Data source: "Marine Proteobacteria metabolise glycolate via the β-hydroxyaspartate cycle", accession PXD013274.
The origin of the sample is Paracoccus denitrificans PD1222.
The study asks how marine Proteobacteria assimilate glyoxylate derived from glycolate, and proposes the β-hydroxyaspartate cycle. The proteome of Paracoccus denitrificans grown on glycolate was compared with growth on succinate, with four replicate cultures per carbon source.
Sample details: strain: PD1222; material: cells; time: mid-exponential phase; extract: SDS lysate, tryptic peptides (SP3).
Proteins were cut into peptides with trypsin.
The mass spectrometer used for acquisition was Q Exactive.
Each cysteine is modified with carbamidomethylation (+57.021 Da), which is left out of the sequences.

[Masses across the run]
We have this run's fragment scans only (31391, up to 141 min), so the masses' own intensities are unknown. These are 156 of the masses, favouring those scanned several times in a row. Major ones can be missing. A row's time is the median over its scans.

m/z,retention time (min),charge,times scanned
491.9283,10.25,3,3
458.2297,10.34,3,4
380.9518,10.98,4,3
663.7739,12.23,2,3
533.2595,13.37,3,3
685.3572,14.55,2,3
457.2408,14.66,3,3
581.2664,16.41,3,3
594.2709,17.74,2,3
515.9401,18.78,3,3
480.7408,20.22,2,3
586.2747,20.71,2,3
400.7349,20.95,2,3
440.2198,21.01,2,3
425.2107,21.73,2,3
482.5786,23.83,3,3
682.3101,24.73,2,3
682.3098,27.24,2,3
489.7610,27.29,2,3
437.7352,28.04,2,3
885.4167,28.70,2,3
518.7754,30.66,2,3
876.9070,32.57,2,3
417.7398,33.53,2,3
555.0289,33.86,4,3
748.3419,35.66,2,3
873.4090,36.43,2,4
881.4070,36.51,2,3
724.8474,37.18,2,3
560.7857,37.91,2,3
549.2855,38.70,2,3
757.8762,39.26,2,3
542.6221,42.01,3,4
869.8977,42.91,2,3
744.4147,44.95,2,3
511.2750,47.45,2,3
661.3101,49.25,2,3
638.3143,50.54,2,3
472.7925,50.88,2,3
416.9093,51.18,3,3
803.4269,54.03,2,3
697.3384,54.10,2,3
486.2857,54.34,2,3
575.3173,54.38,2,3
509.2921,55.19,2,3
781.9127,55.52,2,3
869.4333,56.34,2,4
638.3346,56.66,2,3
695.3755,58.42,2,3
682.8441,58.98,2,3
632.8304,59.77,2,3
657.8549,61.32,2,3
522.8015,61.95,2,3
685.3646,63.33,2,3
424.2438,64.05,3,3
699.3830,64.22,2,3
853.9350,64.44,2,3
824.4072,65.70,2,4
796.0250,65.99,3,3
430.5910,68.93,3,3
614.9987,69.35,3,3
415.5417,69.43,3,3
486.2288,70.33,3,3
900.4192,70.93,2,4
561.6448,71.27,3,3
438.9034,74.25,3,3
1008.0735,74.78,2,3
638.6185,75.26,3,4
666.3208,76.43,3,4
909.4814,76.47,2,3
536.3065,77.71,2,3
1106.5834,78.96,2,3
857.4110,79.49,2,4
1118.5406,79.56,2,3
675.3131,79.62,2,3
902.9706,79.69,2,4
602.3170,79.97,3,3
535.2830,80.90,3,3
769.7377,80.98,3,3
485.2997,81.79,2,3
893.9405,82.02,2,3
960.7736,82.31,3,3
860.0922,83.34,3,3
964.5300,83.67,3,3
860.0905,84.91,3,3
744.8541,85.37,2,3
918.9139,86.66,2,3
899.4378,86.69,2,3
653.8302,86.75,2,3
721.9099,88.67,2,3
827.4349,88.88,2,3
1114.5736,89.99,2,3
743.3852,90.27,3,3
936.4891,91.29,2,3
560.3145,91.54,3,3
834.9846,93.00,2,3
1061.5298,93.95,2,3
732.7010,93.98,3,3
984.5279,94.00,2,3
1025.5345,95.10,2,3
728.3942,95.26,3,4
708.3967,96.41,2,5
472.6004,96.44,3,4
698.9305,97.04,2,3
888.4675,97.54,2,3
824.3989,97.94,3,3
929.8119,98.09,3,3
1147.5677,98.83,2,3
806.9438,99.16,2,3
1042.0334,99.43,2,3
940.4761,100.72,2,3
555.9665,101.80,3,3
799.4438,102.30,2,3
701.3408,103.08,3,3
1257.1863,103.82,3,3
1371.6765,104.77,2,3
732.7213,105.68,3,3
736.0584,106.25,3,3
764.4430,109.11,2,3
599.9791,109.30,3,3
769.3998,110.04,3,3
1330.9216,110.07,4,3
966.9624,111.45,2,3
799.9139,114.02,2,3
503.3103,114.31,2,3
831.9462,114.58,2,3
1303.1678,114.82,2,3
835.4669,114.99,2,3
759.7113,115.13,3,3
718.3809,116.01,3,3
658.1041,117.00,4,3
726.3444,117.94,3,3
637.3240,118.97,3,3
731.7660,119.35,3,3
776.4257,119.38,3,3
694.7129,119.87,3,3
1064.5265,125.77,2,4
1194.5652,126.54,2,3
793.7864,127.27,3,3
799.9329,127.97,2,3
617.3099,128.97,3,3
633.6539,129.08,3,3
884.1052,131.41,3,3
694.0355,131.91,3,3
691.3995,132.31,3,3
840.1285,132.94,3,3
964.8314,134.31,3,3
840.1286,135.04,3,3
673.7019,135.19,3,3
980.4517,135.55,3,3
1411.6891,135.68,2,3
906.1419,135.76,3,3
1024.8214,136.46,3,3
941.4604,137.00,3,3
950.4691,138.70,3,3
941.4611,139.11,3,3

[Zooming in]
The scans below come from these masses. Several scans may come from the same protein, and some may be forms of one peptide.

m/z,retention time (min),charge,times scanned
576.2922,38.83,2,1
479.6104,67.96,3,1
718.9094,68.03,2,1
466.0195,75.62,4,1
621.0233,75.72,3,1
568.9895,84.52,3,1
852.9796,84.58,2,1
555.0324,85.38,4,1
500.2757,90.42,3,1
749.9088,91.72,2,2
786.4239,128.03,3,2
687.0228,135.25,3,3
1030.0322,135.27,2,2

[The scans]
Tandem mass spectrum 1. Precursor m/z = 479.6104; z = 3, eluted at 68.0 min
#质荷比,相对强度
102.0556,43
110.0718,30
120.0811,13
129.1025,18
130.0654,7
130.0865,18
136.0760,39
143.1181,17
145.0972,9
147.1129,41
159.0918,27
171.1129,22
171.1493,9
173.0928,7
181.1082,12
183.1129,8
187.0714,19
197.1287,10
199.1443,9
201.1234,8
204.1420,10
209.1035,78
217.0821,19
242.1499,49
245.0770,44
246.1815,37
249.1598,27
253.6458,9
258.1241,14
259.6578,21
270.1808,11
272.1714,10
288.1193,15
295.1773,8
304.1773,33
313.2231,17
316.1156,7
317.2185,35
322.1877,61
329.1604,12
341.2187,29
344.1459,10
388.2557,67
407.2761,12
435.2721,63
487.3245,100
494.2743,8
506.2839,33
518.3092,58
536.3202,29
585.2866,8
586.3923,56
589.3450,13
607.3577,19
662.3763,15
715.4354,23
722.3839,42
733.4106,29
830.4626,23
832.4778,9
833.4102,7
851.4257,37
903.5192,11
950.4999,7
Ion assignments: 102.06 -> Imm-E, 110.07 -> Imm-H, 129.10 -> y1-H2O, 130.09 -> y1-NH3, 143.12 -> internal-VA-CO, 145.10 -> internal-TA-CO, 147.11 -> y1, 171.11 -> internal-VA, 171.15 -> internal-VV-CO, 173.09 -> internal-TA, 181.11 -> a2, 187.07 -> internal-AD, 199.14 -> internal-VV, 209.10 -> b2, 217.08 -> internal-DE-CO, 242.15 -> internal-VAA, 245.08 -> internal-DE, 246.18 -> y2, 259.66 -> b5-H2O++, 270.18 -> internal-VVA, 288.12 -> internal-TAD, 295.18 -> b6-H2O++, 316.12 -> internal-ADE, 317.22 -> y3, 322.19 -> b3, 341.22 -> internal-VVAA, 344.15 -> internal-DEV, 388.26 -> y4, 407.28 -> a4, 435.27 -> b4, 487.32 -> y5, 518.31 -> b5-H2O, 536.32 -> b5, 586.39 -> y6, 589.35 -> b6-H2O, 607.36 -> b6, 715.44 -> y7, 722.38 -> b7, 830.46 -> y8, 833.41 -> b8-H2O, 851.43 -> b8, 950.50 -> b9
First choice: HALITADEVVAAVK, 0.99
From: Pyruvate dehydrogenase E1 component subunit beta (Pden_3891, A1B8W3)

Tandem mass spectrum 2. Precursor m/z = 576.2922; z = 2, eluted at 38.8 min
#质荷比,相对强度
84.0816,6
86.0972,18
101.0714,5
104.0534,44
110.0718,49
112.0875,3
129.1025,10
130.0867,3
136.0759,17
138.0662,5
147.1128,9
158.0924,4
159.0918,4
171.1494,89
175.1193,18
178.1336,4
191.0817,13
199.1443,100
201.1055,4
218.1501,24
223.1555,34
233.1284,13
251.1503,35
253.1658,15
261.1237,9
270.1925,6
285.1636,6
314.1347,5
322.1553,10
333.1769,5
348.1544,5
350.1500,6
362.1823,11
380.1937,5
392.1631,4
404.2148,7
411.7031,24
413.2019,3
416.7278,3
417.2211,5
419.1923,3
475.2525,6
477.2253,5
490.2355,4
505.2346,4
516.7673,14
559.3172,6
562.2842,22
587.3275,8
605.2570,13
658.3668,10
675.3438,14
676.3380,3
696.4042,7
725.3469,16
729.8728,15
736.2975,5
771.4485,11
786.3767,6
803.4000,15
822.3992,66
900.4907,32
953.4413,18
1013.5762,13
Ion assignments: 84.08 -> Imm-K-NH3, 104.05 -> Imm-M, 129.10 -> y1-H2O, 130.09 -> y1-NH3, 136.08 -> Imm-Y, 147.11 -> y1, 171.15 -> a2, 199.14 -> b2, 218.15 -> y2, 233.13 -> internal-PY-CO, 261.12 -> internal-PY, 333.18 -> y3, 348.15 -> internal-PYS, 392.16 -> internal-MPY, 404.21 -> y4, 411.70 -> y8++, 419.19 -> internal-PYSA, 475.25 -> y5, 477.23 -> y9++, 562.28 -> y6, 605.26 -> internal-PYSAAD, 725.35 -> y7, 822.40 -> y8, 953.44 -> y9
First choice: VVMPYSAADAK, 0.99
From: Pyruvate dehydrogenase E1 component subunit beta (Pden_3891, A1B8W3)

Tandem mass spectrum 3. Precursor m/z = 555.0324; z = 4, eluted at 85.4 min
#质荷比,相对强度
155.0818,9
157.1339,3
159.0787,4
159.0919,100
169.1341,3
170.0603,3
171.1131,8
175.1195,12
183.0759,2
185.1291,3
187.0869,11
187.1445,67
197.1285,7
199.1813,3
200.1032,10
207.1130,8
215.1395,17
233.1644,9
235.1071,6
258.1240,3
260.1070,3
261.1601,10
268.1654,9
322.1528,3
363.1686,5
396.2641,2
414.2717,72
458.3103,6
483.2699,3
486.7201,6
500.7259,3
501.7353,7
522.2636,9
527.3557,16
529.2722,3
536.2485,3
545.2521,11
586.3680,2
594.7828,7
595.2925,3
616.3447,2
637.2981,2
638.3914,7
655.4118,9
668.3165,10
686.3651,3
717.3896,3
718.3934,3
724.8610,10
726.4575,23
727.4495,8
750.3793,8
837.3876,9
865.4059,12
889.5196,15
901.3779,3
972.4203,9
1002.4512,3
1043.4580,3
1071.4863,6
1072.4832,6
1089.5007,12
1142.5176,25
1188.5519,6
Ion assignments: 155.08 -> internal-PG, 159.09 -> Imm-W, 171.11 -> b2, 200.10 -> internal-AQ, 207.11 -> internal-YA-CO, 235.11 -> internal-YA, 258.12 -> internal-AW, 268.17 -> internal-IPG, 363.17 -> internal-YAQ, 396.26 -> y4-H2O, 414.27 -> y4, 500.73 -> b9++, 527.36 -> y5, 536.25 -> b10++, 638.39 -> y6-NH3, 655.41 -> y6, 726.46 -> y7, 837.39 -> b8, 889.52 -> y8, 1071.49 -> b10, 1072.48 -> b10 M+1, 1142.52 -> b11
First choice: VAAQHSQDYAAWYAQIPGLK, 0.99
From: Pyruvate dehydrogenase E1 component subunit beta (Pden_3891, A1B8W3)
Likely interfering peptide: TIIFVSHDLDEAFR (3+, m/z 554.95): 175.12 -> y1, 215.14 -> b2, 637.30 -> y5, 750.38 -> y6, 865.41 -> y7, 1089.50 -> y9

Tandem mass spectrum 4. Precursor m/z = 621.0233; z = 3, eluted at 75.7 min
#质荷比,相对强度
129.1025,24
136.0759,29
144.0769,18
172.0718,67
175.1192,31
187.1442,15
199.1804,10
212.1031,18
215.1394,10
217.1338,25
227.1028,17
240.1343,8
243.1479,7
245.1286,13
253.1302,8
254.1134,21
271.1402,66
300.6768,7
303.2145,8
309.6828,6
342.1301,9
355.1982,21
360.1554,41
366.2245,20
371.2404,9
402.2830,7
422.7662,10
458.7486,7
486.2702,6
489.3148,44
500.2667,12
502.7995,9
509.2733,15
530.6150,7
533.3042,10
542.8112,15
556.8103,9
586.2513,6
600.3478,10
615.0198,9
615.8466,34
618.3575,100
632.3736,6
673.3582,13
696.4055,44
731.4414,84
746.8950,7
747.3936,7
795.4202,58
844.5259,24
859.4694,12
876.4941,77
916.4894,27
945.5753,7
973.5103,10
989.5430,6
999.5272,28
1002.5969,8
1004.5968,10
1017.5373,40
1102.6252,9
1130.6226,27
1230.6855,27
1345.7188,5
Ion assignments: 136.08 -> Imm-Y, 175.12 -> y1, 187.14 -> a2, 215.14 -> b2, 300.68 -> y5-H2O++, 303.21 -> y2, 309.68 -> y5++, 366.22 -> y6++, 371.24 -> b3, 402.28 -> y3, 422.77 -> y7++, 458.75 -> b8++, 489.31 -> y4, 500.27 -> b9-H2O++, 509.27 -> b9++, 556.81 -> b10-H2O++, 600.35 -> y5-H2O, 615.02 -> precursor-H2O+++, 618.36 -> y5, 696.41 -> b6, 731.44 -> y6, 844.53 -> y7, 859.47 -> b7, 916.49 -> b8, 945.58 -> y8, 989.54 -> a9, 999.53 -> b9-H2O, 1002.60 -> y9, 1017.54 -> b9, 1102.63 -> a10, 1130.62 -> b10
First choice: TLRPIDYGTLIESVKR, 0.99
From: Pyruvate dehydrogenase E1 component subunit beta (Pden_3891, A1B8W3)
Likely interfering peptide: NGVPFDPEKPFVTSGIR (3+, m/z 620.66): 172.07 -> b2, 271.14 -> b3, 533.30 -> y5, 632.37 -> y6, 876.49 -> y8, 1004.60 -> y9, 1230.69 -> y11, 1345.72 -> y12

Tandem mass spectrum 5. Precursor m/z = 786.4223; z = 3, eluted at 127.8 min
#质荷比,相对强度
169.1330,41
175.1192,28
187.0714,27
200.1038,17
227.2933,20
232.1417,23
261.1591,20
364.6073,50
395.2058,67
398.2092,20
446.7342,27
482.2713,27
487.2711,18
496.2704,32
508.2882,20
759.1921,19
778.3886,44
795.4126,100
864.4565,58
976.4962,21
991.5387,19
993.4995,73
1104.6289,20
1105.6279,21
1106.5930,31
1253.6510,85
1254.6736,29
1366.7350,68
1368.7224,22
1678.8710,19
Ion assignments: 175.12 -> y1, 200.10 -> b2, 232.14 -> y2, 261.16 -> internal-IF, 395.21 -> y3, 398.21 -> b7++, 446.73 -> b8++, 482.27 -> internal-IRDP, 487.27 -> b9-H2O++, 496.27 -> b9++, 508.29 -> y4, 778.39 -> b7-NH3, 795.41 -> b7, 864.46 -> y7, 991.54 -> b9, 993.50 -> y8, 1104.63 -> b10, 1105.63 -> b10 M+1, 1106.59 -> y9, 1253.65 -> y10, 1366.74 -> y11
First choice: QAIRDPNPVIFLENEILYGR, 0.99
From: Pyruvate dehydrogenase E1 component subunit beta (Pden_3891, A1B8W3)

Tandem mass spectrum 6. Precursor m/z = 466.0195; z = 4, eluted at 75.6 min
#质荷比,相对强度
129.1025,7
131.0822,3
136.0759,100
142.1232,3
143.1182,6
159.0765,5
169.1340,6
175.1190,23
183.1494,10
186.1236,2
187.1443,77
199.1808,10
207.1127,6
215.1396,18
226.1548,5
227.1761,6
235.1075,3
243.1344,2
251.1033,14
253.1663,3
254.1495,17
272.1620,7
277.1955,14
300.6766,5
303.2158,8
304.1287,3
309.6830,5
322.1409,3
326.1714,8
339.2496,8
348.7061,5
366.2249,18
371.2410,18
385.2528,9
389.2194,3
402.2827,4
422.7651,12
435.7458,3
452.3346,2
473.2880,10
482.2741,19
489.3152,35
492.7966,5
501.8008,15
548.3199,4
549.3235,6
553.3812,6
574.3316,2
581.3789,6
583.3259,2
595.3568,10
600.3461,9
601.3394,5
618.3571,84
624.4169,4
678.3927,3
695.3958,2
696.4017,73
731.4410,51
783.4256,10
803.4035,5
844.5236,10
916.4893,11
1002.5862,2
The same neutral mass as scan 4, in a different charge state and at about the same time. Shared peaks include that scan's y4, y5, y5++, y6, y6++, y7, y7++ and y9.
Ion assignments: 131.08 -> internal-GT-CO, 136.08 -> Imm-Y, 159.08 -> internal-GT, 175.12 -> y1, 186.12 -> b3++, 187.14 -> a2, 199.18 -> internal-LI-CO, 215.14 -> b2, 227.18 -> internal-LI, 243.13 -> internal-IE, 254.15 -> internal-GTL-H2O, 272.16 -> internal-GTL, 300.68 -> y5-H2O++, 303.22 -> y2, 304.13 -> internal-YGT-H2O, 309.68 -> y5++, 322.14 -> internal-YGT, 326.17 -> internal-PID, 348.71 -> b6++, 366.22 -> y6++, 371.24 -> b3, 385.25 -> y3-NH3, 389.22 -> y10+++, 402.28 -> y3, 422.77 -> y7++, 473.29 -> y8++, 482.27 -> internal-RPID, 489.32 -> y4, 492.80 -> y9-H2O++, 501.80 -> y9++, 553.38 -> a5, 574.33 -> y10-H2O++, 581.38 -> b5, 583.33 -> y10++, 600.35 -> y5-H2O, 601.34 -> y5-NH3, 618.36 -> y5, 678.39 -> b6-H2O, 696.40 -> b6, 731.44 -> y6, 844.52 -> y7, 916.49 -> b8, 1002.59 -> y9
First choice: TLRPIDYGTLIESVKR, 0.99
From: Pyruvate dehydrogenase E1 component subunit beta (Pden_3891, A1B8W3)

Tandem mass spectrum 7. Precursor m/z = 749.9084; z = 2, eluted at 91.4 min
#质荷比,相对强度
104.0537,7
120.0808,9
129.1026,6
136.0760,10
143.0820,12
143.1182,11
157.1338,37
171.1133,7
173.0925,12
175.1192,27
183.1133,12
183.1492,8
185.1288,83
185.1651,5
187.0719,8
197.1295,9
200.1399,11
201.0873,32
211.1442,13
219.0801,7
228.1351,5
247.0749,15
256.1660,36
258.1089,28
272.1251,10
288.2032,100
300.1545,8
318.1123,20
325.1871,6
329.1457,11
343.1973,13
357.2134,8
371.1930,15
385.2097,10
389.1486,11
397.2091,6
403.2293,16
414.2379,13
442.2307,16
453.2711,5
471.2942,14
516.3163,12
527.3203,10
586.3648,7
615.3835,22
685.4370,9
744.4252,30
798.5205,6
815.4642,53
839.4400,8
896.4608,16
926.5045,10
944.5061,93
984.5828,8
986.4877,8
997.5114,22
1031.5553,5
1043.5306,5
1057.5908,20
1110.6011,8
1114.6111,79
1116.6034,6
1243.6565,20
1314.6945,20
Ion assignments: 143.08 -> internal-AA, 143.12 -> internal-GI-CO, 157.13 -> a2, 171.11 -> internal-GI, 173.09 -> internal-AE-CO, 175.12 -> y1, 185.13 -> b2, 187.07 -> internal-EG, 201.09 -> internal-AE, 256.17 -> b3, 258.11 -> internal-AEG, 272.13 -> internal-AAE, 288.20 -> y2, 300.15 -> internal-EGI, 329.15 -> internal-AAEG, 357.21 -> a4, 371.19 -> internal-AEGI, 385.21 -> b4, 403.23 -> y3, 414.24 -> a5, 442.23 -> b5, 516.32 -> y4, 615.38 -> y5, 744.43 -> y6, 815.46 -> y7, 926.50 -> y8-H2O, 944.51 -> y8, 1057.59 -> y9, 1114.61 -> y10, 1243.66 -> y11, 1314.69 -> y12
First choice: LAAEGIEAEVIDLR, 0.99
From: Pyruvate dehydrogenase E1 component subunit beta (Pden_3891, A1B8W3)

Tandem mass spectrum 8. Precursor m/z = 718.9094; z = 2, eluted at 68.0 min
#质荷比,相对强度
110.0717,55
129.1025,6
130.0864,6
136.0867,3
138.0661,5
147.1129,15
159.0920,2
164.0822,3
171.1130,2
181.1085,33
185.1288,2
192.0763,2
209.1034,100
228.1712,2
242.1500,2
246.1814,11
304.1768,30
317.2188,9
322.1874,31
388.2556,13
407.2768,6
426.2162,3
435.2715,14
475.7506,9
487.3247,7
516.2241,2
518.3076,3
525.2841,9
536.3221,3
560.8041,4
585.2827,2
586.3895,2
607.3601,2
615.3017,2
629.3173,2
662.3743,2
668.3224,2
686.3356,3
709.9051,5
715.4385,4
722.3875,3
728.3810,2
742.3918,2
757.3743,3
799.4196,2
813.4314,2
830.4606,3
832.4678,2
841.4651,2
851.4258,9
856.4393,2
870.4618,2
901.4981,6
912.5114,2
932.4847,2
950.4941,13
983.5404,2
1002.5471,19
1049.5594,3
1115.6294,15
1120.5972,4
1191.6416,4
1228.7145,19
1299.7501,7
The same neutral mass as scan 1, at another charge and at about the same time. The peaks in common include that scan's y1, y2, y3, y4, y5, y6, y7 and y8.
Ion assignments: 110.07 -> Imm-H, 129.10 -> y1-H2O, 130.09 -> y1-NH3, 147.11 -> y1, 171.11 -> internal-VA, 181.11 -> a2, 185.13 -> internal-AL, 209.10 -> b2, 228.17 -> y2-H2O, 242.15 -> internal-VAA, 246.18 -> y2, 304.18 -> b3-H2O, 317.22 -> y3, 322.19 -> b3, 388.26 -> y4, 407.28 -> a4, 426.22 -> b8++, 435.27 -> b4, 475.75 -> b9++, 487.32 -> y5, 518.31 -> b5-H2O, 525.28 -> b10++, 536.32 -> b5, 560.80 -> b11++, 586.39 -> y6, 607.36 -> b6, 709.91 -> precursor-H2O++, 715.44 -> y7, 722.39 -> b7, 813.43 -> y8-NH3, 830.46 -> y8, 851.43 -> b8, 901.50 -> y9, 932.48 -> b9-H2O, 950.49 -> b9, 1002.55 -> y10, 1049.56 -> b10, 1115.63 -> y11, 1120.60 -> b11, 1191.64 -> b12, 1228.71 -> y12, 1299.75 -> y13
First choice: HALITADEVVAAVK, 0.99
From: Pyruvate dehydrogenase E1 component subunit beta (Pden_3891, A1B8W3)

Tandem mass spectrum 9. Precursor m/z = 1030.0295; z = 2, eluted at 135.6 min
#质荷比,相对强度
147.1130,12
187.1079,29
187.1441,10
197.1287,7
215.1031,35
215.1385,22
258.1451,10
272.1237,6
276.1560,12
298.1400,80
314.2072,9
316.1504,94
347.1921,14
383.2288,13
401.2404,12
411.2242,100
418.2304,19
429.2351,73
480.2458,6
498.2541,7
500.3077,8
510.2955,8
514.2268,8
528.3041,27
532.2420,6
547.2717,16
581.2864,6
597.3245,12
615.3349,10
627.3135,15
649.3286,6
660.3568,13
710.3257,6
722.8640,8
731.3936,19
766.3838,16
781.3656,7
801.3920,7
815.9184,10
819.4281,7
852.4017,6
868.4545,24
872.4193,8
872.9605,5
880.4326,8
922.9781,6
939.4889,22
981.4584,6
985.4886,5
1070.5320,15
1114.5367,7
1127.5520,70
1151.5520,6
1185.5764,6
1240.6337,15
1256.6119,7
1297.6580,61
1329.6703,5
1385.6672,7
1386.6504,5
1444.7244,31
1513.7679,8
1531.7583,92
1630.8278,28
Ion assignments: 147.11 -> y1, 187.11 -> a2, 187.14 -> internal-TL-CO, 197.13 -> internal-TL-H2O, 215.10 -> b2, 215.14 -> internal-TL, 258.15 -> y2-H2O, 272.12 -> internal-EAA, 276.16 -> y2, 298.14 -> b3-H2O, 314.21 -> internal-VTL, 316.15 -> b3, 347.19 -> y3, 401.24 -> a4, 411.22 -> b4-H2O, 418.23 -> y4, 429.24 -> b4, 500.31 -> a5, 510.30 -> b5-H2O, 528.30 -> b5, 547.27 -> y5, 597.32 -> b6-H2O, 615.33 -> b6, 649.33 -> y13++, 660.36 -> y6, 722.86 -> y14++, 731.39 -> y7, 766.38 -> y15++, 815.92 -> y16++, 819.43 -> b8, 868.45 -> y8, 922.98 -> y18++, 939.49 -> y9, 1070.53 -> y10, 1127.55 -> y11, 1240.63 -> y12, 1297.66 -> y13, 1444.72 -> y14, 1531.76 -> y15, 1630.83 -> y16
First choice: DVTLVSFGIGMAHALEAAEK, 0.99
From: Pyruvate dehydrogenase E1 component subunit beta (Pden_3891, A1B8W3)

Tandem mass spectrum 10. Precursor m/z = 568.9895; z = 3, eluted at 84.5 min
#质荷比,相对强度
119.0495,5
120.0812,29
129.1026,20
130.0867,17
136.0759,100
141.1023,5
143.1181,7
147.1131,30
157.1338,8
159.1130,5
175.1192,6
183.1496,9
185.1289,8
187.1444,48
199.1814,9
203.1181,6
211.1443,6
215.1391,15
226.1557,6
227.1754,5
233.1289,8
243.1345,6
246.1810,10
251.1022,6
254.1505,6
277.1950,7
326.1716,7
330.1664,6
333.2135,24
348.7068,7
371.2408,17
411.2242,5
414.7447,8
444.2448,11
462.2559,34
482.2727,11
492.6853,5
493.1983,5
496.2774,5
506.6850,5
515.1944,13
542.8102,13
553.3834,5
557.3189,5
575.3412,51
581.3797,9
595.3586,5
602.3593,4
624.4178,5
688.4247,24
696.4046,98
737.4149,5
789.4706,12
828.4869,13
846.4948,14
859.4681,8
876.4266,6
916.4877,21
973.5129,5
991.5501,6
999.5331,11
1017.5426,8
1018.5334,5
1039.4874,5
Relative to scan 4, the neutral mass is about 156.10 Da lighter. Recurring here: scan 4's b2, b3, b6, b7, b8 and b9. Shifted by that mass: that scan's y2 to 147.11 (y1 here), y3 to 246.18 (y2 here), y4 to 333.21 (y3 here), y5 to 462.26 (y4 here), y6 to 575.34 (y5 here).
Ion assignments: 129.10 -> y1-H2O, 130.09 -> y1-NH3, 136.08 -> Imm-Y, 147.11 -> y1, 183.15 -> internal-PI-CO, 187.14 -> a2, 199.18 -> internal-LI-CO, 211.14 -> internal-PI, 215.14 -> b2, 227.18 -> internal-LI, 243.13 -> internal-IE, 246.18 -> y2, 326.17 -> internal-PID, 330.17 -> internal-IES, 333.21 -> y3, 348.71 -> b6++, 371.24 -> b3, 414.74 -> y8-H2O++, 444.24 -> y4-H2O, 462.26 -> y4, 482.27 -> internal-RPID, 496.28 -> y9-H2O++, 553.38 -> a5, 575.34 -> y5, 581.38 -> b5, 688.42 -> y6, 696.40 -> b6, 789.47 -> y7, 828.49 -> y8-H2O, 846.49 -> y8, 859.47 -> b7, 916.49 -> b8, 991.55 -> y9-H2O, 999.53 -> b9-H2O, 1017.54 -> b9
First choice: TLRPIDYGTLIESVK, 0.99
From: Pyruvate dehydrogenase E1 component subunit beta (Pden_3891, A1B8W3)

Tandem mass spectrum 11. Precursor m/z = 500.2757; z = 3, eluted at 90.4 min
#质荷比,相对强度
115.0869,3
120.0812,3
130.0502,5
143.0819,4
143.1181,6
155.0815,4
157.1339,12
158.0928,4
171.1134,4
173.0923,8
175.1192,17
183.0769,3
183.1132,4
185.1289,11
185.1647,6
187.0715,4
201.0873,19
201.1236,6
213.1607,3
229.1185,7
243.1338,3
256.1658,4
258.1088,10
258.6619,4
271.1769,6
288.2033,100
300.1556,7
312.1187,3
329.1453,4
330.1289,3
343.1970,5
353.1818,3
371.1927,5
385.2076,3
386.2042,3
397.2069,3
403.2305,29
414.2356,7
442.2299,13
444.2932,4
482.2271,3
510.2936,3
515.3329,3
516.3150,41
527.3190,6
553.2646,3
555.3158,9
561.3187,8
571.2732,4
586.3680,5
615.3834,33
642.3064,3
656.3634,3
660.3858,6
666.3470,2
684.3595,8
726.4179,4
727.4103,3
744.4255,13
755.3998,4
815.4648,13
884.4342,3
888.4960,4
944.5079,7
Same neutral mass as scan 7, at another charge. Shared peaks include scan 7's y1, y2, y3, y4, y5, y6, y7 and y8.
Ion assignments: 115.09 -> internal-AA-CO, 143.08 -> internal-AA, 143.12 -> internal-GI-CO, 157.13 -> a2, 158.09 -> y1-NH3, 171.11 -> internal-GI, 173.09 -> internal-AE-CO, 175.12 -> y1, 183.08 -> internal-AE-H2O, 185.13 -> b2, 185.16 -> internal-VI-CO, 187.07 -> internal-EG, 201.09 -> internal-AE, 201.12 -> internal-EV-CO, 213.16 -> internal-VI, 229.12 -> internal-EV, 243.13 -> internal-IE, 256.17 -> b3, 258.11 -> internal-AEG, 258.66 -> y4++, 271.18 -> y2-NH3, 288.20 -> y2, 300.16 -> internal-EGI, 312.12 -> internal-EAE-H2O, 329.15 -> internal-AAEG, 330.13 -> internal-EAE, 371.19 -> internal-AEGI, 385.21 -> b4, 386.20 -> y3-NH3, 403.23 -> y3, 414.24 -> a5, 442.23 -> b5, 516.32 -> y4, 527.32 -> a6, 555.32 -> b6, 615.38 -> y5, 656.36 -> a7, 666.35 -> b7-H2O, 684.36 -> b7, 726.42 -> y6-H2O, 744.43 -> y6, 755.40 -> b8, 815.46 -> y7, 884.43 -> b9, 944.51 -> y8
First choice: LAAEGIEAEVIDLR, 0.99
From: Pyruvate dehydrogenase E1 component subunit beta (Pden_3891, A1B8W3)

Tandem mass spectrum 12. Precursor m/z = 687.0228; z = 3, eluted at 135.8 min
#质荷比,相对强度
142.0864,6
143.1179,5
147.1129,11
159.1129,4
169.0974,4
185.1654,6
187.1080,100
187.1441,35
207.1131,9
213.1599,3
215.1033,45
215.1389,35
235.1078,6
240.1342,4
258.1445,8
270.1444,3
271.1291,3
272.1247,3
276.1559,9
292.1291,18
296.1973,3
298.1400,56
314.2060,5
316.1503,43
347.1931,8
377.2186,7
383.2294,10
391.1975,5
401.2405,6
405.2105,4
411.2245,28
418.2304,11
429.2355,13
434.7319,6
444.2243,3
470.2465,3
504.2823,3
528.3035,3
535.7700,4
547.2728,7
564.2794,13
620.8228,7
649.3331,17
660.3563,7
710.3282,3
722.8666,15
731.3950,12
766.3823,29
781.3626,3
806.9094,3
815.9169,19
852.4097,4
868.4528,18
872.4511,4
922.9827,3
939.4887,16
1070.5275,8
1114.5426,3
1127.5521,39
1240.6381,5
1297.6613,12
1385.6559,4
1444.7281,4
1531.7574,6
Same neutral mass as scan 9, in a different charge state and at about the same time. Shared peaks include that scan's y13, y13++, y14, y14++, y15, y15++, y16++ and y18++.
Ion assignments: 147.11 -> y1, 185.17 -> internal-LV-CO, 187.11 -> a2, 187.14 -> internal-TL-CO, 207.11 -> internal-SF-CO, 213.16 -> internal-LV, 215.10 -> b2, 215.14 -> internal-TL, 235.11 -> internal-SF, 258.14 -> y2-H2O, 272.12 -> internal-EAA, 276.16 -> y2, 292.13 -> internal-SFG, 296.20 -> internal-VTL-H2O, 298.14 -> b3-H2O, 314.21 -> internal-VTL, 316.15 -> b3, 347.19 -> y3, 391.20 -> internal-VSFG, 401.24 -> a4, 405.21 -> internal-SFGI, 411.22 -> b4-H2O, 418.23 -> y4, 429.24 -> b4, 434.73 -> y8++, 470.25 -> y9++, 528.30 -> b5, 535.77 -> y10++, 547.27 -> y5, 564.28 -> y11++, 620.82 -> y12++, 649.33 -> y13++, 660.36 -> y6, 722.87 -> y14++, 731.40 -> y7, 766.38 -> y15++, 806.91 -> y16-H2O++, 815.92 -> y16++, 868.45 -> y8, 872.45 -> y17++, 922.98 -> y18++, 939.49 -> y9, 1070.53 -> y10, 1127.55 -> y11, 1240.64 -> y12, 1297.66 -> y13, 1444.73 -> y14, 1531.76 -> y15
First choice: DVTLVSFGIGMAHALEAAEK, 0.99
From: Pyruvate dehydrogenase E1 component subunit beta (Pden_3891, A1B8W3)

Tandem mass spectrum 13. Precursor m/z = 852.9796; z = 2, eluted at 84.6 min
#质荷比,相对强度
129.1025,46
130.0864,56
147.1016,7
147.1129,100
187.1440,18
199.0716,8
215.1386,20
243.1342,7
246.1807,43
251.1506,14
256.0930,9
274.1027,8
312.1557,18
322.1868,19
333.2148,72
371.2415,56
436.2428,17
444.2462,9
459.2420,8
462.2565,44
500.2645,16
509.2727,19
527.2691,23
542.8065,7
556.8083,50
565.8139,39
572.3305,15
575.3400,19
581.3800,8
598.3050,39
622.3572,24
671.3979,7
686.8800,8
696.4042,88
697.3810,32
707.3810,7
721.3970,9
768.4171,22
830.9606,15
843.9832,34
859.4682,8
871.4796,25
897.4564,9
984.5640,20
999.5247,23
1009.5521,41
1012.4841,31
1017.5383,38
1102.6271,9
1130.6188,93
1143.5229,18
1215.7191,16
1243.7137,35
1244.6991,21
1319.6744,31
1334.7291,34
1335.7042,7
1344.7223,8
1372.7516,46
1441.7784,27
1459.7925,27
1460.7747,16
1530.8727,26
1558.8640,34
The same neutral mass as scan 10, at another charge and at about the same time. The peaks in common include that scan's b6, b7, b9, y1, y2, y3, y4 and y5.
Ion assignments: 129.10 -> y1-H2O, 130.09 -> y1-NH3, 147.11 -> y1, 187.14 -> a2, 215.14 -> b2, 243.13 -> internal-IE, 246.18 -> y2, 333.21 -> y3, 371.24 -> b3, 444.25 -> y4-H2O, 462.26 -> y4, 500.26 -> b9-H2O++, 509.27 -> b9++, 556.81 -> b10-H2O++, 565.81 -> b10++, 575.34 -> y5, 581.38 -> b5, 622.36 -> b11++, 671.40 -> y6-NH3, 686.88 -> b12++, 696.40 -> b6, 721.40 -> b13-H2O++, 843.98 -> precursor-H2O++, 859.47 -> b7, 999.52 -> b9-H2O, 1009.55 -> y9, 1017.54 -> b9, 1102.63 -> a10, 1130.62 -> b10, 1215.72 -> a11, 1243.71 -> b11, 1334.73 -> y12, 1372.75 -> b12, 1441.78 -> b13-H2O, 1459.79 -> b13, 1558.86 -> b14
First choice: TLRPIDYGTLIESVK, 0.99
From: Pyruvate dehydrogenase E1 component subunit beta (Pden_3891, A1B8W3)

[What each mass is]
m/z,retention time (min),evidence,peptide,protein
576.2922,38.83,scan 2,VVMPYSAADAK,Pyruvate dehydrogenase E1 component subunit beta (A1B8W3)
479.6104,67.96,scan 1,HALITADEVVAAVK,Pyruvate dehydrogenase E1 component subunit beta (A1B8W3)
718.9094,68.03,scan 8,HALITADEVVAAVK,Pyruvate dehydrogenase E1 component subunit beta (A1B8W3)
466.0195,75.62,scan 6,TLRPIDYGTLIESVKR,Pyruvate dehydrogenase E1 component subunit beta (A1B8W3)
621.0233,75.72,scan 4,TLRPIDYGTLIESVKR,Pyruvate dehydrogenase E1 component subunit beta (A1B8W3)
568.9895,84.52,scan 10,TLRPIDYGTLIESVK,Pyruvate dehydrogenase E1 component subunit beta (A1B8W3)
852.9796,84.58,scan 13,TLRPIDYGTLIESVK,Pyruvate dehydrogenase E1 component subunit beta (A1B8W3)
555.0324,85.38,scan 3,VAAQHSQDYAAWYAQIPGLK,Pyruvate dehydrogenase E1 component subunit beta (A1B8W3)
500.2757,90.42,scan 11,LAAEGIEAEVIDLR,Pyruvate dehydrogenase E1 component subunit beta (A1B8W3)
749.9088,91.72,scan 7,LAAEGIEAEVIDLR,Pyruvate dehydrogenase E1 component subunit beta (A1B8W3)
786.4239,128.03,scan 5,QAIRDPNPVIFLENEILYGR,Pyruvate dehydrogenase E1 component subunit beta (A1B8W3)
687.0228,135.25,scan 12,DVTLVSFGIGMAHALEAAEK,Pyruvate dehydrogenase E1 component subunit beta (A1B8W3)
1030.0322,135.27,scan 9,DVTLVSFGIGMAHALEAAEK,Pyruvate dehydrogenase E1 component subunit beta (A1B8W3)

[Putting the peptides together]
- Scans 1, 2, 3, 4, 5, 6, 7, 8, 9, 10, 11, 12 and 13: 8 peptides of Pyruvate dehydrogenase E1 component subunit beta (Pden_3891, A1B8W3). These scans cover residues 255-285, 290-309, 334-383 and 438-451 of its 456 residues.